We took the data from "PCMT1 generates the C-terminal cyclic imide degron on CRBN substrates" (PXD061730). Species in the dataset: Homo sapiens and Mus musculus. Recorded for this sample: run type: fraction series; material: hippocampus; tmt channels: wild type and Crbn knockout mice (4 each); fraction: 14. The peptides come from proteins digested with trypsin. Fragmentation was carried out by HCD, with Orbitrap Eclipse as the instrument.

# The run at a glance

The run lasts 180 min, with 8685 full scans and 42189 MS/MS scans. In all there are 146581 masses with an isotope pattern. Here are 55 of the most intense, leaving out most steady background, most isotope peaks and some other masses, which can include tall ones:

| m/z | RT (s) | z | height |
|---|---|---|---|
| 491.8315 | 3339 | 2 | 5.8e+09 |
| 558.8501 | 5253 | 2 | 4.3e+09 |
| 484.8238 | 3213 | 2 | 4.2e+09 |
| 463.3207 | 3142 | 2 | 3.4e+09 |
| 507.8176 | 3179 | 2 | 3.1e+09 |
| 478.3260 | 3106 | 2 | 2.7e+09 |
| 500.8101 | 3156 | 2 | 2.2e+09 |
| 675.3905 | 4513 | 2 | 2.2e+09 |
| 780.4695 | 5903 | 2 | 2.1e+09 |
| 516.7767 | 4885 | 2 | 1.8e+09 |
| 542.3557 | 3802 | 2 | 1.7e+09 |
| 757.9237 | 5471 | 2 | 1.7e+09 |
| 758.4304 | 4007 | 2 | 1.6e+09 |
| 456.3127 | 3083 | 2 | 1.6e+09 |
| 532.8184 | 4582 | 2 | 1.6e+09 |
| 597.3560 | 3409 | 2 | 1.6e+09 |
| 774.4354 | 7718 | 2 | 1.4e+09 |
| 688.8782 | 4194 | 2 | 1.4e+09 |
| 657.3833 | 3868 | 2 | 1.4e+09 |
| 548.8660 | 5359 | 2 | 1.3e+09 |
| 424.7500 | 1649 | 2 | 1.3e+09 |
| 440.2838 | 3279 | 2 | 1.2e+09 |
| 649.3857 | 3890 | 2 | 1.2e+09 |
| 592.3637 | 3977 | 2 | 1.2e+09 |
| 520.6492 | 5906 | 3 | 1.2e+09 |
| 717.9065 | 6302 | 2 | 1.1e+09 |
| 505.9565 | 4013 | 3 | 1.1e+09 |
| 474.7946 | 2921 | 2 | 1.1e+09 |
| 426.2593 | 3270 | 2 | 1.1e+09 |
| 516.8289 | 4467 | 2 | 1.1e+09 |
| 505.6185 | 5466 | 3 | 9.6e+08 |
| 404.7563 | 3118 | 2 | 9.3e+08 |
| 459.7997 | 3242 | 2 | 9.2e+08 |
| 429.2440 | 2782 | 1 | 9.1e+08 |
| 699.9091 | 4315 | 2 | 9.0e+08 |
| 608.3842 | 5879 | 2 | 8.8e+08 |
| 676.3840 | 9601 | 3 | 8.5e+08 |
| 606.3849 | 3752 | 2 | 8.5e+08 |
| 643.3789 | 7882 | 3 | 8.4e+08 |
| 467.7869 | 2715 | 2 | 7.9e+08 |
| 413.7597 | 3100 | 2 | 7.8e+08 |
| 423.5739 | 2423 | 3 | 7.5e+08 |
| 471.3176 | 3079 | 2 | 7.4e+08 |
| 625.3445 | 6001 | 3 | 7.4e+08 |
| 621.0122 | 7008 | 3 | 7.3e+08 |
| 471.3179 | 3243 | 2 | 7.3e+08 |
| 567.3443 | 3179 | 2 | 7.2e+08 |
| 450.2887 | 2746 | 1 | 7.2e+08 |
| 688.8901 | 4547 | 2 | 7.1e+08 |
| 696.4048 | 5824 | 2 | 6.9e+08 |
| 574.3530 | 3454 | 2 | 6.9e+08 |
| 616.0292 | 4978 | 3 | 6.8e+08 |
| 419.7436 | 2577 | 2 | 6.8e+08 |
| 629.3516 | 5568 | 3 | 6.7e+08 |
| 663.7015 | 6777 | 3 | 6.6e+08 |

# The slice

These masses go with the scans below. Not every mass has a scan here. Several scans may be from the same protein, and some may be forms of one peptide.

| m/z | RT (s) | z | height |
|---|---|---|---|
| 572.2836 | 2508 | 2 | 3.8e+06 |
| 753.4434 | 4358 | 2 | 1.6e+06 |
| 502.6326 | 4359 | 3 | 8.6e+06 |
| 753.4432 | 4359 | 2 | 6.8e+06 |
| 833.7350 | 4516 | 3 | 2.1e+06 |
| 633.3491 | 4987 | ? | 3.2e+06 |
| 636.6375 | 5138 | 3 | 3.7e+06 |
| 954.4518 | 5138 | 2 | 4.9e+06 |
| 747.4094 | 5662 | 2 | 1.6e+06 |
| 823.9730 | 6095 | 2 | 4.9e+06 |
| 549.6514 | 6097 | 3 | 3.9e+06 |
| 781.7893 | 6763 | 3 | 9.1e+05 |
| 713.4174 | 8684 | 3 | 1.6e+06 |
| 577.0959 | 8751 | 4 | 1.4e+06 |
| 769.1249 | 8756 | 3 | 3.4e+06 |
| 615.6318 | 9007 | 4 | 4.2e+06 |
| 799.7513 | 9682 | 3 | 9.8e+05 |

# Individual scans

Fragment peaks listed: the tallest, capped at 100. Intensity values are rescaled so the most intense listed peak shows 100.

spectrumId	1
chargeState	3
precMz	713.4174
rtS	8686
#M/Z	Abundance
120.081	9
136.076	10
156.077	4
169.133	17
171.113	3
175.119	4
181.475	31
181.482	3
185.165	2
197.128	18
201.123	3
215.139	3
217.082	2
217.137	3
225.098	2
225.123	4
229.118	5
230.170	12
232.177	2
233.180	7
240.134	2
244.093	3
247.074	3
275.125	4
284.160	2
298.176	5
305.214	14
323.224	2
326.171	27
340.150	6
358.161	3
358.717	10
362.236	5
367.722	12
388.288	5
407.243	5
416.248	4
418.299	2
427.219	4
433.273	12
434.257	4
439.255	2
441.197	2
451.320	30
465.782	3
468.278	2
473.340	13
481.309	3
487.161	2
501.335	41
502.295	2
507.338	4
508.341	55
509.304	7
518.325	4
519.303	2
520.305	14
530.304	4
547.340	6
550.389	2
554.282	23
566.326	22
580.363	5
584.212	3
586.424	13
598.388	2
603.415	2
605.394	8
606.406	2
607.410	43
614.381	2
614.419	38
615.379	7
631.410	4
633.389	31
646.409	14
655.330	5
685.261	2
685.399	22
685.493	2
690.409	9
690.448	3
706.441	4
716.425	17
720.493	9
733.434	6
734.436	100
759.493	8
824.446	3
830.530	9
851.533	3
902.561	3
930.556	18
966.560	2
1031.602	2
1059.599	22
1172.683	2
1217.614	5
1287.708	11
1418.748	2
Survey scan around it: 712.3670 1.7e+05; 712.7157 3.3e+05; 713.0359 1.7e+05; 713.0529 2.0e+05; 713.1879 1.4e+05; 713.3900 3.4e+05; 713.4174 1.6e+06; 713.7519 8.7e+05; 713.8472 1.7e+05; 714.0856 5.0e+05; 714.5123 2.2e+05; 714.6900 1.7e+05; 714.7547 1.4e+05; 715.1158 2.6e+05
Assignments:
- 451.320: y1
- 508.341: y2
- 607.410: y3
- 720.493: y4
- 851.533: y5
- 966.560: y6
- 433.273: b1
- 520.305: b2
- 633.389: b3
- 734.436: b4
- 930.556: b6
- 1059.599: b7
- 1172.683: b8
- 1287.708: b9
- 1418.748: b10
- 502.295: b2-H2O
- 615.379: b3-H2O
- 716.425: b4-H2O
- 605.394: a3
- 706.441: a4
- 902.561: a6
- 1031.602: a7
- 169.133: internal-PV-CO
- 197.128: internal-PV
- 201.123: internal-SI
- 215.139: internal-IT
- 229.118: internal-VE
- 247.074: internal-DM
- 298.176: internal-TPV
- 326.171: internal-PVE
- 340.150: internal-EID-H2O
- 358.161: internal-EID
- 427.219: internal-TPVE
- 439.255: internal-PVEI
- 554.282: internal-PVEID
- 305.214: whole tag
Leading candidate: (+304.21)-QSITPVEIDMIVGK(+304.21) (99%)
Source protein: Profilin-2 (Pfn2, Q9JJV2)

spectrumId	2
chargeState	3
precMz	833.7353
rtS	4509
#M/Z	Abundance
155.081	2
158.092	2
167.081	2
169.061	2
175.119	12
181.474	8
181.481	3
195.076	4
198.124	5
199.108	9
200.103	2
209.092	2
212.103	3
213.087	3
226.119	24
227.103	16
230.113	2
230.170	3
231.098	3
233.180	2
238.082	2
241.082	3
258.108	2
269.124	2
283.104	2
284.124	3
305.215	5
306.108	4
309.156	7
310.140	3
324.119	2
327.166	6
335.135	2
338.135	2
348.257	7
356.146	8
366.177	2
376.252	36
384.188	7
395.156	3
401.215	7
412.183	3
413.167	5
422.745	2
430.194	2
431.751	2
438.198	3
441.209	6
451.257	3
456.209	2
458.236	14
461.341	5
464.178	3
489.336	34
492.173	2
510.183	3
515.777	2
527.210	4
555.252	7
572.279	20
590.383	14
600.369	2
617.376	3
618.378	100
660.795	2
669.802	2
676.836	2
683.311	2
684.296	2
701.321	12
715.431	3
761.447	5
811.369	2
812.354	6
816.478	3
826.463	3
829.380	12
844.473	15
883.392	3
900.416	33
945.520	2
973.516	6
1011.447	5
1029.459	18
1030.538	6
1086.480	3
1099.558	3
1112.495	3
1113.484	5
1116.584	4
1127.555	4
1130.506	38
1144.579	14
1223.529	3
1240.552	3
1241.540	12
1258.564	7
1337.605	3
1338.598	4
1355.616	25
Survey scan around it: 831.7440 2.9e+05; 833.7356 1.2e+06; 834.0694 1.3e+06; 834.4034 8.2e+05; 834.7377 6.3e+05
Assignments:
- 175.119: y1
- 401.215: y3
- 458.236: y4
- 572.279: y5
- 701.321: y6
- 829.380: y7
- 900.416: y8
- 1029.459: y9
- 1130.506: y10
- 1258.564: y11
- 1355.616: y12
- 376.252: b1
- 489.336: b2
- 618.378: b3
- 715.431: b4
- 844.473: b5
- 973.516: b6
- 1030.538: b7
- 1144.579: b8
- 158.092: y1-NH3
- 384.188: y3-NH3
- 441.209: y4-NH3
- 555.252: y5-NH3
- 683.311: y6-H2O
- 684.296: y6-NH3
- 811.369: y7-H2O
- 812.354: y7-NH3
- 883.392: y8-NH3
- 1011.447: y9-H2O
- 1112.495: y10-H2O
- 1113.484: y10-NH3
- 1240.552: y11-H2O
- 1241.540: y11-NH3
- 1337.605: y12-H2O
- 1338.598: y12-NH3
- 669.802: y12-NH3++
- 600.369: b3-H2O
- 826.463: b5-H2O
- 1127.555: b8-NH3
- 348.257: a1
- 461.341: a2
- 590.383: a3
- 816.478: a5
- 945.520: a6
- 1116.584: a8
- 155.081: internal-GP
- 198.124: internal-PQ-CO
- 199.108: internal-EP-CO
- 200.103: internal-AQ
- 209.092: internal-EP-H2O
- 212.103: internal-NP
- 213.087: internal-TE-H2O
- 226.119: internal-PQ
- 227.103: internal-EP
- 230.113: internal-QT
- 231.098: internal-TE
- 258.108: internal-QE
- 269.124: internal-GNP
- 284.124: internal-GPE
- 309.156: internal-PQT-H2O
- 327.166: internal-PQT
- 338.135: internal-EPE-H2O
- 356.146: internal-EPE
- 413.167: internal-PEEG
- 430.194: internal-QTEA
- 456.209: internal-PQTE
- 527.210: internal-PEEGN
- 305.215: whole tag
Leading candidate: (+304.21)-ALEPEEGNPQTEAQENGPER (99%)
Source protein: 17S U2 SnRNP complex component HTATSF1 (Htatsf1, Q8BGC0)

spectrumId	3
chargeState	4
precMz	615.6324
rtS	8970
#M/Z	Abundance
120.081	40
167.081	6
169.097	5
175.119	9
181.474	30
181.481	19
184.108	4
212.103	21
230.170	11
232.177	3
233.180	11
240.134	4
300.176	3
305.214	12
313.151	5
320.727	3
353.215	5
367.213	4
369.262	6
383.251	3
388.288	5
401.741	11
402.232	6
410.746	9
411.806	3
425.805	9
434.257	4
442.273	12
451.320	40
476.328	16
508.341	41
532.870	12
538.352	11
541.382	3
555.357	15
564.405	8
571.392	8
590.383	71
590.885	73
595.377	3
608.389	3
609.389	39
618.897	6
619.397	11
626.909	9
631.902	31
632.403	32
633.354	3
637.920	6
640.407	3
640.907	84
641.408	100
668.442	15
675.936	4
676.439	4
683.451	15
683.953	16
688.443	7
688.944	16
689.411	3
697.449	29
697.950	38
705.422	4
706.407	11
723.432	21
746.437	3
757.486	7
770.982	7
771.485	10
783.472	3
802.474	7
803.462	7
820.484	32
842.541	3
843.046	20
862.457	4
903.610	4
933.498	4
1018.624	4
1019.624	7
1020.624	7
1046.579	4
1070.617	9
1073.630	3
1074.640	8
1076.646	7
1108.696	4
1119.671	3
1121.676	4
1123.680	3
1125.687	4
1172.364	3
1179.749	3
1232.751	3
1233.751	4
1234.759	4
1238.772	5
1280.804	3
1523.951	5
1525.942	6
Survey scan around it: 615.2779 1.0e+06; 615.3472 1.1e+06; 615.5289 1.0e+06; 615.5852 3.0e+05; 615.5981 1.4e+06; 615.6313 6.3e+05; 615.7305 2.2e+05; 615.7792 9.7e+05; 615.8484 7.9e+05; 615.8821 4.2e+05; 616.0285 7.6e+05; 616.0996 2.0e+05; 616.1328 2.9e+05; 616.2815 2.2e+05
Assignments:
- 451.320: y1
- 508.341: y2
- 609.389: y3
- 723.432: y4
- 820.484: y5
- 410.746: y5++
- 369.262: b1++
- 425.805: b2++
- 476.328: b3++
- 532.870: b4++
- 1179.749: b5
- 590.383: b5++
- 1280.804: b6
- 640.907: b6++
- 697.449: b7++
- 770.982: b8++
- 705.422: y4-H2O
- 706.407: y4-NH3
- 353.215: y4-H2O++
- 802.474: y5-H2O
- 803.462: y5-NH3
- 401.741: y5-H2O++
- 402.232: y5-NH3++
- 631.902: b6-H2O++
- 688.443: b7-H2O++
- 184.108: internal-PN-CO
- 212.103: internal-PN
- 313.151: internal-PNT
- 120.081: immonium F
- 305.214: whole tag
- 590.885: b5++ iso1
- 632.403: b6-H2O++ iso1
- 641.408: b6++ iso1
- 697.950: b7++ iso1
- 771.485: b8++ iso1
Leading candidate: (+304.21)-K(+304.21)LTLDTIFVPNTGK(+304.21) (99%)
Source protein: Non-selective voltage-gated ion channel VDAC3 (Vdac3, Q60931)

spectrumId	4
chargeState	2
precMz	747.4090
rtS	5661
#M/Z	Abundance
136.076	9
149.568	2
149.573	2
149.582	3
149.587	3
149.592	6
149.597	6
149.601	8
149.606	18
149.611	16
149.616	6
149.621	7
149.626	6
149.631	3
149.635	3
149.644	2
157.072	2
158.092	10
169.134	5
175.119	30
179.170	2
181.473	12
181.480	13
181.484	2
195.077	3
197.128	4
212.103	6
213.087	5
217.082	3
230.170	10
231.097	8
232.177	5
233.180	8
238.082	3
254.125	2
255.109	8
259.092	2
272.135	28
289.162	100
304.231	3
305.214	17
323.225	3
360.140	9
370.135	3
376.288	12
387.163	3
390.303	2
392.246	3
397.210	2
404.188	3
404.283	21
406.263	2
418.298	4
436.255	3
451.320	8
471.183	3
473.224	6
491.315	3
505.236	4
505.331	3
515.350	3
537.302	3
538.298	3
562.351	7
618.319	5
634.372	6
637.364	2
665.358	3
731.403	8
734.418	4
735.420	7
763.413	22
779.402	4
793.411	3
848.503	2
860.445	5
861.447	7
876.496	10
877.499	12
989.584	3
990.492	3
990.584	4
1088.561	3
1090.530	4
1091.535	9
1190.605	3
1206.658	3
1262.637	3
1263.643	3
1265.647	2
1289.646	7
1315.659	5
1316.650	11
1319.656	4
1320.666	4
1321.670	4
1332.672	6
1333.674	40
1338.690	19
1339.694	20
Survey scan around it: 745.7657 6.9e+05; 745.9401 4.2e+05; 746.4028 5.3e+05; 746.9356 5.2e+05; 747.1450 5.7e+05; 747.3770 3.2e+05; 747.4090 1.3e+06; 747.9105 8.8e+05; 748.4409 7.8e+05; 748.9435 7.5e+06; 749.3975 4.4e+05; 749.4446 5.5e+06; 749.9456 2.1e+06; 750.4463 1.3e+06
Assignments:
- 175.119: y1
- 289.162: y2
- 404.188: y3
- 505.236: y4
- 618.319: y5
- 731.403: y6
- 860.445: y7
- 1090.530: y9
- 404.283: b1
- 505.331: b2
- 634.372: b3
- 763.413: b4
- 876.496: b5
- 989.584: b6
- 158.092: y1-NH3
- 272.135: y2-NH3
- 387.163: y3-NH3
- 376.288: a1
- 735.420: a4
- 848.503: a5
- 360.140: internal-TEE
- 473.224: internal-TEEL
- 305.214: whole tag
Leading candidate: (+304.21)-VTEELLTDNR (99%)
Source protein: Signal recognition particle subunit SRP68 (Srp68, Q8BMA6)

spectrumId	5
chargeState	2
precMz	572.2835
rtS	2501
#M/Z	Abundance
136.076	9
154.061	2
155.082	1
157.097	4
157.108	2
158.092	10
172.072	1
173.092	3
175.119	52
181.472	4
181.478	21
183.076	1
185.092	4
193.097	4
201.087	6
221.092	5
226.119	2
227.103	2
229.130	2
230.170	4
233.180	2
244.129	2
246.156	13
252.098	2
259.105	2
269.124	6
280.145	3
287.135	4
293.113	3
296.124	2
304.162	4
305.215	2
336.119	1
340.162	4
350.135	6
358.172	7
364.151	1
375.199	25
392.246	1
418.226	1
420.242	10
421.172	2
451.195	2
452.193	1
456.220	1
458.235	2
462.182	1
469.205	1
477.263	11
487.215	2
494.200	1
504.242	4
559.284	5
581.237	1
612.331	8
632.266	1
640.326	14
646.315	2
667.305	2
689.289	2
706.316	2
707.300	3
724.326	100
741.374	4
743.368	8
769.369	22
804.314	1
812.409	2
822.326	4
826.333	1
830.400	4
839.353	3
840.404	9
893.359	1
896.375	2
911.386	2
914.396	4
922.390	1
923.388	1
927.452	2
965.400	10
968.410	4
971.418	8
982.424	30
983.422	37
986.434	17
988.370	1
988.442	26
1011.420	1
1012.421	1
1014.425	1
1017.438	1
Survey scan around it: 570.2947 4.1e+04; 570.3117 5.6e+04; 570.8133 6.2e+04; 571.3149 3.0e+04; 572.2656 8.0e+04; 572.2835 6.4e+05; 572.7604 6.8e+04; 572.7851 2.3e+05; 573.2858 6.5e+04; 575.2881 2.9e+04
Assignments:
- 175.119: y1
- 304.162: y2
- 375.199: y3
- 504.242: y4
- 667.305: y5
- 724.326: y6
- 420.242: b1
- 477.263: b2
- 640.326: b3
- 769.369: b4
- 840.404: b5
- 157.108: y1-H2O
- 158.092: y1-NH3
- 287.135: y2-NH3
- 358.172: y3-NH3
- 487.215: y4-NH3
- 706.316: y6-H2O
- 707.300: y6-NH3
- 392.246: a1
- 612.331: a3
- 741.374: a4
- 812.409: a5
- 173.092: internal-EA-CO
- 183.076: internal-EA-H2O
- 193.097: internal-GY-CO
- 201.087: internal-EA
- 221.092: internal-GY
- 293.113: internal-YE
- 350.135: internal-GYE
- 364.151: internal-YEA
- 421.172: internal-GYEA
- 136.076: immonium Y
- 305.215: whole tag
Leading candidate: (+304.21)-DGYEAER (99%)
Source protein: Amyloid-beta A4 precursor protein-binding family A member 1 (Apba1, B2RUJ5)

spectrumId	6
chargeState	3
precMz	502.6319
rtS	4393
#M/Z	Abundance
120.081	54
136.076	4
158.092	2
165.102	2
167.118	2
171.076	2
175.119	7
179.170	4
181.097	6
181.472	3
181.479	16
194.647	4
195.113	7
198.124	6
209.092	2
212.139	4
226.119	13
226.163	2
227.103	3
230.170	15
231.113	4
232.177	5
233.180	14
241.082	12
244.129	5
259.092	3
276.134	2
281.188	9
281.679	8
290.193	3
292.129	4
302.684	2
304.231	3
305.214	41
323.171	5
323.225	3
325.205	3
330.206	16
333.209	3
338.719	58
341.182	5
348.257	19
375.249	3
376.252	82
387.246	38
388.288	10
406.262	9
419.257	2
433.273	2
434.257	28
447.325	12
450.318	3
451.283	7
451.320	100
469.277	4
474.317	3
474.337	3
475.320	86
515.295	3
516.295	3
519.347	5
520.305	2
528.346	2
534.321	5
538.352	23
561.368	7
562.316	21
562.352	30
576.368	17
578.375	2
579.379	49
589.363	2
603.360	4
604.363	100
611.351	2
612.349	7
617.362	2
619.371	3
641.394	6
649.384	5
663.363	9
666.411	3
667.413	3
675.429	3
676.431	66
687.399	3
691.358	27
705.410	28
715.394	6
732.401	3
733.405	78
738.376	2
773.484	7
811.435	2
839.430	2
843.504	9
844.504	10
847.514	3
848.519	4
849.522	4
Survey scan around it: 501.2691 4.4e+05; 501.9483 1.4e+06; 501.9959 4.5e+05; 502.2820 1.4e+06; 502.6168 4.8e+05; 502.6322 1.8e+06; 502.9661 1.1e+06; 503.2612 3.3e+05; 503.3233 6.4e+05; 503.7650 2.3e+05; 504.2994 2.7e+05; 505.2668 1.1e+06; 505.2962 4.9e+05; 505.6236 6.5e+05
Assignments:
- 451.320: y1
- 226.163: y1++
- 579.379: y2
- 290.193: y2++
- 676.431: y3
- 338.719: y3++
- 773.484: y4
- 387.246: y4++
- 376.252: b1
- 475.320: b2
- 604.363: b3
- 733.405: b4
- 561.368: y2-H2O
- 562.352: y2-NH3
- 281.679: y2-NH3++
- 330.206: y3-NH3++
- 715.394: b4-H2O
- 348.257: a1
- 447.325: a2
- 576.368: a3
- 705.410: a4
- 167.118: internal-PP-CO
- 195.113: internal-PP
- 198.124: internal-PQ-CO
- 209.092: internal-EP-H2O
- 226.119: internal-PQ
- 227.103: internal-EP
- 241.082: internal-EE-H2O
- 259.092: internal-EE
- 323.171: internal-PPQ
- 305.214: whole tag
Leading candidate: (+304.21)-AVEEPPQK(+304.21) (99%)
Source protein: 17S U2 SnRNP complex component HTATSF1 (Htatsf1, Q8BGC0)

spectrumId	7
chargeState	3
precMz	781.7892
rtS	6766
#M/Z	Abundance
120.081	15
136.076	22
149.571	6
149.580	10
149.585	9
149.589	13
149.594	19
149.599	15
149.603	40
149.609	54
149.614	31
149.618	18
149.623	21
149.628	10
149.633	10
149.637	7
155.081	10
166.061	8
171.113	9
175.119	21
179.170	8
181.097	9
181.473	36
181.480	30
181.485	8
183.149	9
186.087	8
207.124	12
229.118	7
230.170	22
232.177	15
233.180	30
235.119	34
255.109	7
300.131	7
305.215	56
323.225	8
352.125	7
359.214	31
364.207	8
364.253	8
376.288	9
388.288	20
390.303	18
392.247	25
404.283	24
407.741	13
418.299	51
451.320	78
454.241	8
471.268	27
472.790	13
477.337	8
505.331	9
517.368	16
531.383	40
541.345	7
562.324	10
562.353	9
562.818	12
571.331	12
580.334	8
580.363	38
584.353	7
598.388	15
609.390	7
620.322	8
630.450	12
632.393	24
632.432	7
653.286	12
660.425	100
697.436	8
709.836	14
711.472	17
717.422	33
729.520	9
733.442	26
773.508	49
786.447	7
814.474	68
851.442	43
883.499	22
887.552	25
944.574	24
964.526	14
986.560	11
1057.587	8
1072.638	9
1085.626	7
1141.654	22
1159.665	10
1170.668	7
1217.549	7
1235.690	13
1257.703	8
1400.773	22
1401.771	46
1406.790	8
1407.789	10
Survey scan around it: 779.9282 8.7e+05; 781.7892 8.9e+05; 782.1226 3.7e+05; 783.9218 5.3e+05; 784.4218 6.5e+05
Assignments:
- 451.320: y1
- 580.363: y2
- 717.422: y3
- 359.214: y3++
- 814.474: y4
- 407.741: y4++
- 986.560: y6
- 1085.626: y7
- 418.299: b1
- 531.383: b2
- 660.425: b3
- 773.508: b4
- 887.552: b5
- 944.574: b6
- 1072.638: b7
- 1159.665: b8
- 562.353: y2-H2O
- 1141.654: b8-H2O
- 390.303: a1
- 632.432: a3
- 300.131: internal-NGQ
- 305.215: whole tag
Leading candidate: (+304.21)-IIEINGQSVVATPHEK(+304.21) (99%)
Source protein: Amyloid-beta A4 precursor protein-binding family A member 1 (Apba1, B2RUJ5)

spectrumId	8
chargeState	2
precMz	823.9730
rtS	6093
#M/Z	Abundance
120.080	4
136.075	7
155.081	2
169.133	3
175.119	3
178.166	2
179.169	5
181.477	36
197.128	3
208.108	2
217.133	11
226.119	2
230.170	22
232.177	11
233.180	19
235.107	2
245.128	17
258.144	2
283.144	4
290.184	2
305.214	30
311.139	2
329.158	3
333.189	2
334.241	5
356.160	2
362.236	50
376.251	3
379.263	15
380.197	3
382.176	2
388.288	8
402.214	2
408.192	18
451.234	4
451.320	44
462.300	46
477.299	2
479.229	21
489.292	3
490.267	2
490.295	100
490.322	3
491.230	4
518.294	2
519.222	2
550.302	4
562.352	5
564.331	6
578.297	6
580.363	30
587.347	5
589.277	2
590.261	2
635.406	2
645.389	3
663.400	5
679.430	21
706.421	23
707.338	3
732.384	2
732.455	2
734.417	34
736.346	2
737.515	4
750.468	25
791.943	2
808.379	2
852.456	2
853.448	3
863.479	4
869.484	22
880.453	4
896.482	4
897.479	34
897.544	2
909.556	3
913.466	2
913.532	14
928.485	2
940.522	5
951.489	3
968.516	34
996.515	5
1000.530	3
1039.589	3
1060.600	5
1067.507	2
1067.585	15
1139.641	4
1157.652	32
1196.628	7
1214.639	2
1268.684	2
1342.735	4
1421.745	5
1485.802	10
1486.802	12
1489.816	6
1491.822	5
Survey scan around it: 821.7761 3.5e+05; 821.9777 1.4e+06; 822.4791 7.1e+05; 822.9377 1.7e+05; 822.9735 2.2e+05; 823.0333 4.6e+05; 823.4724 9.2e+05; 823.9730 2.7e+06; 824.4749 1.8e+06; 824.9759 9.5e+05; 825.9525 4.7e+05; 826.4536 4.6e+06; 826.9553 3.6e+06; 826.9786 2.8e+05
Assignments:
- 451.320: y1
- 580.363: y2
- 679.430: y3
- 750.468: y4
- 913.532: y5
- 1060.600: y6
- 1157.652: y7
- 362.236: b1
- 490.295: b2
- 587.347: b3
- 734.417: b4
- 897.479: b5
- 968.516: b6
- 1067.585: b7
- 1196.628: b8
- 562.352: y2-H2O
- 732.455: y4-H2O
- 1139.641: y7-H2O
- 1268.684: y8-NH3
- 880.453: b5-NH3
- 951.489: b6-NH3
- 334.241: a1
- 462.300: a2
- 706.421: a4
- 869.484: a5
- 940.522: a6
- 1039.589: a7
- 217.133: internal-PF-CO
- 226.119: internal-QP
- 235.107: internal-YA
- 245.128: internal-PF
- 283.144: internal-FY-CO
- 311.139: internal-FY
- 382.176: internal-FYA
- 408.192: internal-PFY
- 479.229: internal-PFYA
- 578.297: internal-PFYAV
- 707.338: internal-PFYAVE
- 120.080: immonium F
- 136.075: immonium Y
- 305.214: whole tag
Leading candidate: (+304.21)-GQPFYAVEK(+304.21) (99%)
Source protein: Lipoma-preferred partner homolog (Lpp, Q8BFW7)

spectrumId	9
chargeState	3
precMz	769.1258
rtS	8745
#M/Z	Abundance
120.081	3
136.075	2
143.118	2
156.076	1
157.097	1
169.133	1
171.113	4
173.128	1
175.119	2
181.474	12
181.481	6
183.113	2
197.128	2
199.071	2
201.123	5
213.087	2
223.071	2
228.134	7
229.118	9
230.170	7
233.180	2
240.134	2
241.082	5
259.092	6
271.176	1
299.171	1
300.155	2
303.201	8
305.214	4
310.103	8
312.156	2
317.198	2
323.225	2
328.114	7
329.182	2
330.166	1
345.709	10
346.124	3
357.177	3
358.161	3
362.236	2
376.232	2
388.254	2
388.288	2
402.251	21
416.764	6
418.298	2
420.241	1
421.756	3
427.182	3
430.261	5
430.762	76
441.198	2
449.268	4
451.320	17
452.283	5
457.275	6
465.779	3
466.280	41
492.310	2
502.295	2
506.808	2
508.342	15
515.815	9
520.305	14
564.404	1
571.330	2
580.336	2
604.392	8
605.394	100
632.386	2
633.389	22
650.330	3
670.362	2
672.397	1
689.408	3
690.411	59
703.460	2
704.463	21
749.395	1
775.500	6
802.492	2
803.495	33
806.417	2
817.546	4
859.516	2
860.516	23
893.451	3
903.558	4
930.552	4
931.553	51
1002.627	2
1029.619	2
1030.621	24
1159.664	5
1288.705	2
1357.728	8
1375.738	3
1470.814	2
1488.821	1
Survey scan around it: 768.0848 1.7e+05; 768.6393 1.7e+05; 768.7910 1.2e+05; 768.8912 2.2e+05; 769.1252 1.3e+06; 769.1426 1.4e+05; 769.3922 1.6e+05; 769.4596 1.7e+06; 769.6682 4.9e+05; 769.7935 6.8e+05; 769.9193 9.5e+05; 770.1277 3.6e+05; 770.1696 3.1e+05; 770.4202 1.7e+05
Assignments:
- 451.320: y1
- 508.342: y2
- 605.394: y3
- 303.201: y3++
- 704.463: y4
- 817.546: y5
- 362.236: b1
- 449.268: b2
- 520.305: b3
- 633.389: b4
- 690.411: b5
- 803.495: b6
- 860.516: b7
- 931.553: b8
- 1030.621: b9
- 1159.664: b10
- 1288.705: b11
- 1375.738: b12
- 1488.821: b13
- 502.295: b3-H2O
- 672.397: b5-H2O
- 1357.728: b12-H2O
- 1470.814: b13-H2O
- 492.310: a3
- 775.500: a6
- 903.558: a8
- 1002.627: a9
- 143.118: internal-LG-CO
- 169.133: internal-VP-CO
- 171.113: internal-LG
- 173.128: internal-SL-CO
- 183.113: internal-SL-H2O
- 197.128: internal-VP
- 201.123: internal-SL
- 228.134: internal-GIG
- 229.118: internal-VE
- 241.082: internal-EE-H2O
- 259.092: internal-EE
- 299.171: internal-GIGA
- 300.155: internal-AVE
- 312.156: internal-ESL-H2O
- 328.114: internal-EES-H2O
- 329.182: internal-SALG
- 330.166: internal-ESL
- 346.124: internal-EES
- 357.177: internal-GAVE
- 358.161: internal-VEE
- 305.214: whole tag
Leading candidate: (+304.21)-GSALGIGAVEESLIVPGK(+304.21) (99%)
Source protein: Rap1 GTPase-activating protein (Rap1gap, A2ALS7)

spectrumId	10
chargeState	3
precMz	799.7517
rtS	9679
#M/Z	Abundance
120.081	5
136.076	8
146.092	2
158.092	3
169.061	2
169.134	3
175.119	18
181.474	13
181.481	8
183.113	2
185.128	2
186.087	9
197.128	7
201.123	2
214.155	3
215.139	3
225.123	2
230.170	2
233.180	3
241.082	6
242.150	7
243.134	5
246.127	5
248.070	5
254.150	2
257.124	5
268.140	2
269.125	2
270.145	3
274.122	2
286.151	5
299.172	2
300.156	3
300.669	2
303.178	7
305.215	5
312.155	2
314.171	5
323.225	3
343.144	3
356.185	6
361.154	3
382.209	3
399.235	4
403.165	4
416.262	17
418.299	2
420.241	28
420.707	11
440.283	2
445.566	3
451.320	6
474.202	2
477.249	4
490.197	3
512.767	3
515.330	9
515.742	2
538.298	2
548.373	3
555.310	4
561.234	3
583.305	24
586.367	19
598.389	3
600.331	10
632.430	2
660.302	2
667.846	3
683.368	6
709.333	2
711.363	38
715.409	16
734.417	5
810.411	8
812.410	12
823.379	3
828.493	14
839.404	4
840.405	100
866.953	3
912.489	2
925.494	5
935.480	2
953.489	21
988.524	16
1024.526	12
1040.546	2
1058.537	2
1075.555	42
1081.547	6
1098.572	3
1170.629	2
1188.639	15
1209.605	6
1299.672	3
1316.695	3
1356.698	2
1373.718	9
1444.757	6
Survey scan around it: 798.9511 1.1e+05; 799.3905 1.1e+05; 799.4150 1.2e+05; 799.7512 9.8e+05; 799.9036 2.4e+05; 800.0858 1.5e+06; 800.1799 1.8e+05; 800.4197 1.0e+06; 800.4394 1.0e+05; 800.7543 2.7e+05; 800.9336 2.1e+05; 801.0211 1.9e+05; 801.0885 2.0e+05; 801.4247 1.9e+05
Assignments:
- 175.119: y1
- 303.178: y2
- 416.262: y3
- 515.330: y4
- 586.367: y5
- 715.409: y6
- 828.493: y7
- 988.524: y8
- 1075.555: y9
- 1188.639: y10
- 1316.695: y11
- 1373.718: y12
- 1444.757: y13
- 420.241: b1
- 583.305: b2
- 711.363: b3
- 840.405: b4
- 953.489: b5
- 1024.526: b6
- 1081.547: b7
- 1209.605: b8
- 158.092: y1-NH3
- 286.151: y2-NH3
- 399.235: y3-NH3
- 1058.537: y9-NH3
- 1170.629: y10-H2O
- 1299.672: y11-NH3
- 1356.698: y12-NH3
- 823.379: b4-NH3
- 935.480: b5-H2O
- 555.310: a2
- 683.368: a3
- 812.410: a4
- 925.494: a5
- 183.113: internal-LS-H2O
- 185.128: internal-IA
- 186.087: internal-GQ
- 201.123: internal-LS
- 214.155: internal-QL-CO
- 215.139: internal-EI-CO
- 225.123: internal-EI-H2O
- 242.150: internal-QL
- 243.134: internal-EI
- 246.127: internal-C(+57.02)L-CO
- 248.070: internal-SC(+57.02)
- 257.124: internal-AGQ
- 274.122: internal-C(+57.02)L
- 299.172: internal-GQL
- 300.156: internal-EAV
- 314.171: internal-EIA
- 343.144: internal-LSC(+57.02)-H2O
- 361.154: internal-LSC(+57.02)
- 403.165: internal-C(+57.02)LE
- 474.202: internal-C(+57.02)LEA
- 490.197: internal-SC(+57.02)LE
- 136.076: immonium Y
- 305.215: whole tag
Leading candidate: (+304.21)-DYQEIAGQLSC(+57.02)LEAVLQR (99%)
Source protein: Protein PML (Pml, Q60953)

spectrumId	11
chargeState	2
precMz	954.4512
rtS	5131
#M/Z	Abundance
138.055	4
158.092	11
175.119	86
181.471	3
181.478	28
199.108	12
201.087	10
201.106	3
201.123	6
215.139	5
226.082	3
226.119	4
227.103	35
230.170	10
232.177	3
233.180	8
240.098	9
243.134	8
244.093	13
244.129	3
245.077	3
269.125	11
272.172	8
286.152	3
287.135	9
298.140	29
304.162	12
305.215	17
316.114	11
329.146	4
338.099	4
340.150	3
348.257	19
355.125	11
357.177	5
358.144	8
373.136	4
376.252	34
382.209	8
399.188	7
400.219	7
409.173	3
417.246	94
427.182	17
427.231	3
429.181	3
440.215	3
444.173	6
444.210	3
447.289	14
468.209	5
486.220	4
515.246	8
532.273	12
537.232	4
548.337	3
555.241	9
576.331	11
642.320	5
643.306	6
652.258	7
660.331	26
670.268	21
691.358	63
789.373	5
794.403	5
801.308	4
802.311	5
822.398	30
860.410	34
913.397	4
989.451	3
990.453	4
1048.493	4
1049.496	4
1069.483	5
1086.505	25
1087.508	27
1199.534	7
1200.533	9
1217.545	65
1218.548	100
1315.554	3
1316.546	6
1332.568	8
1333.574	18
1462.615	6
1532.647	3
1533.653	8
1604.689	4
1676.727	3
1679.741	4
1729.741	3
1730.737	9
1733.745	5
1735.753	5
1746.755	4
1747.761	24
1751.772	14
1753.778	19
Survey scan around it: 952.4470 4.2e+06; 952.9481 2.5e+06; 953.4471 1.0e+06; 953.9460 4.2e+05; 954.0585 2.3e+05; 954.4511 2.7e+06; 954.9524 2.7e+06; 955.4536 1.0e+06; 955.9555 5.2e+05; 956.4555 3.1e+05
Assignments:
- 175.119: y1
- 304.162: y2
- 417.246: y3
- 532.273: y4
- 660.331: y5
- 789.373: y6
- 860.410: y7
- 989.451: y8
- 1086.505: y9
- 1217.545: y10
- 1332.568: y11
- 1532.647: y13
- 376.252: b1
- 447.289: b2
- 576.331: b3
- 691.358: b4
- 822.398: b5
- 1048.493: b7
- 158.092: y1-NH3
- 286.152: y2-H2O
- 287.135: y2-NH3
- 400.219: y3-NH3
- 515.246: y4-NH3
- 642.320: y5-H2O
- 643.306: y5-NH3
- 486.220: y8-H2O++
- 1069.483: y9-NH3
- 1199.534: y10-H2O
- 1315.554: y11-NH3
- 348.257: a1
- 548.337: a3
- 794.403: a5
- 199.108: internal-PE-CO
- 201.087: internal-AE
- 215.139: internal-LE-CO
- 227.103: internal-PE
- 243.134: internal-LE
- 244.093: internal-QD
- 245.077: internal-ED
- 298.140: internal-PEA
- 316.114: internal-AED
- 329.146: internal-AEQ
- 355.125: internal-EQD-H2O
- 357.177: internal-QDL
- 358.144: internal-MPE
- 373.136: internal-EQD
- 427.182: internal-PEAE
- 429.181: internal-MPEA
- 444.173: internal-AEQD
- 555.241: internal-PEAEQ
- 670.268: internal-PEAEQD
- 305.215: whole tag
- 990.453: y8 iso1
- 1049.496: b7 iso1
- 1087.508: y9 iso1
- 1200.533: y10-H2O iso1
Leading candidate: (+304.21)-AAEDMPEAEQDLER (99%)
Source protein: Amyloid-beta A4 precursor protein-binding family A member 1 (Apba1, B2RUJ5)

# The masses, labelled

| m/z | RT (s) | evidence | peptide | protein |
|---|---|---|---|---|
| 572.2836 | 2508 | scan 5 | (+304.21)-DGYEAER | Apba1 |
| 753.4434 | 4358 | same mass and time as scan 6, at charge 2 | (+304.21)-AVEEPPQK(+304.21) | Htatsf1 |
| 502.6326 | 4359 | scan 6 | (+304.21)-AVEEPPQK(+304.21) | Htatsf1 |
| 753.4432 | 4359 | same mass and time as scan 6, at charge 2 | (+304.21)-AVEEPPQK(+304.21) | Htatsf1 |
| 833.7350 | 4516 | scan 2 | (+304.21)-ALEPEEGNPQTEAQENGPER | Htatsf1 |
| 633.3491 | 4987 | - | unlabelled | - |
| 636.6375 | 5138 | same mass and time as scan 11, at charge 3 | (+304.21)-AAEDMPEAEQDLER | Apba1 |
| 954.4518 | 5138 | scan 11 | (+304.21)-AAEDMPEAEQDLER | Apba1 |
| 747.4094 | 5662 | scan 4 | (+304.21)-VTEELLTDNR | Srp68 |
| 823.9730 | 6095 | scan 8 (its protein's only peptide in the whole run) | (+304.21)-GQPFYAVEK(+304.21) | Lpp (rests on one peptide) |
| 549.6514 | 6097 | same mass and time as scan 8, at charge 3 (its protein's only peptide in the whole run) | (+304.21)-GQPFYAVEK(+304.21) | Lpp (rests on one peptide) |
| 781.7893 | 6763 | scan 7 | (+304.21)-IIEINGQSVVATPHEK(+304.21) | Apba1 |
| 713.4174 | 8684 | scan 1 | (+304.21)-QSITPVEIDMIVGK(+304.21) | Pfn2 |
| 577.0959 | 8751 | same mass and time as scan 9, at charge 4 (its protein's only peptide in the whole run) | (+304.21)-GSALGIGAVEESLIVPGK(+304.21) | Rap1gap (rests on one peptide) |
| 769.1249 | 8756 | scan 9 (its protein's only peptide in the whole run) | (+304.21)-GSALGIGAVEESLIVPGK(+304.21) | Rap1gap (rests on one peptide) |
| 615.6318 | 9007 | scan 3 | (+304.21)-K(+304.21)LTLDTIFVPNTGK(+304.21) | Vdac3 |
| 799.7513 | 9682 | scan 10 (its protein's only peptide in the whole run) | (+304.21)-DYQEIAGQLSC(+57.02)LEAVLQR | Pml (rests on one peptide) |

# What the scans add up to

- Scans 2 and 6: 2 peptides of 17S U2 SnRNP complex component HTATSF1 (Htatsf1, Q8BGC0). These scans cover residues 97-104 and 481-500 of its 757 residues.
- Scans 5, 7 and 11: 3 peptides of Amyloid-beta A4 precursor protein-binding family A member 1 (Apba1, B2RUJ5). These scans cover residues 106-112, 293-306 and 793-808 of its 842 residues.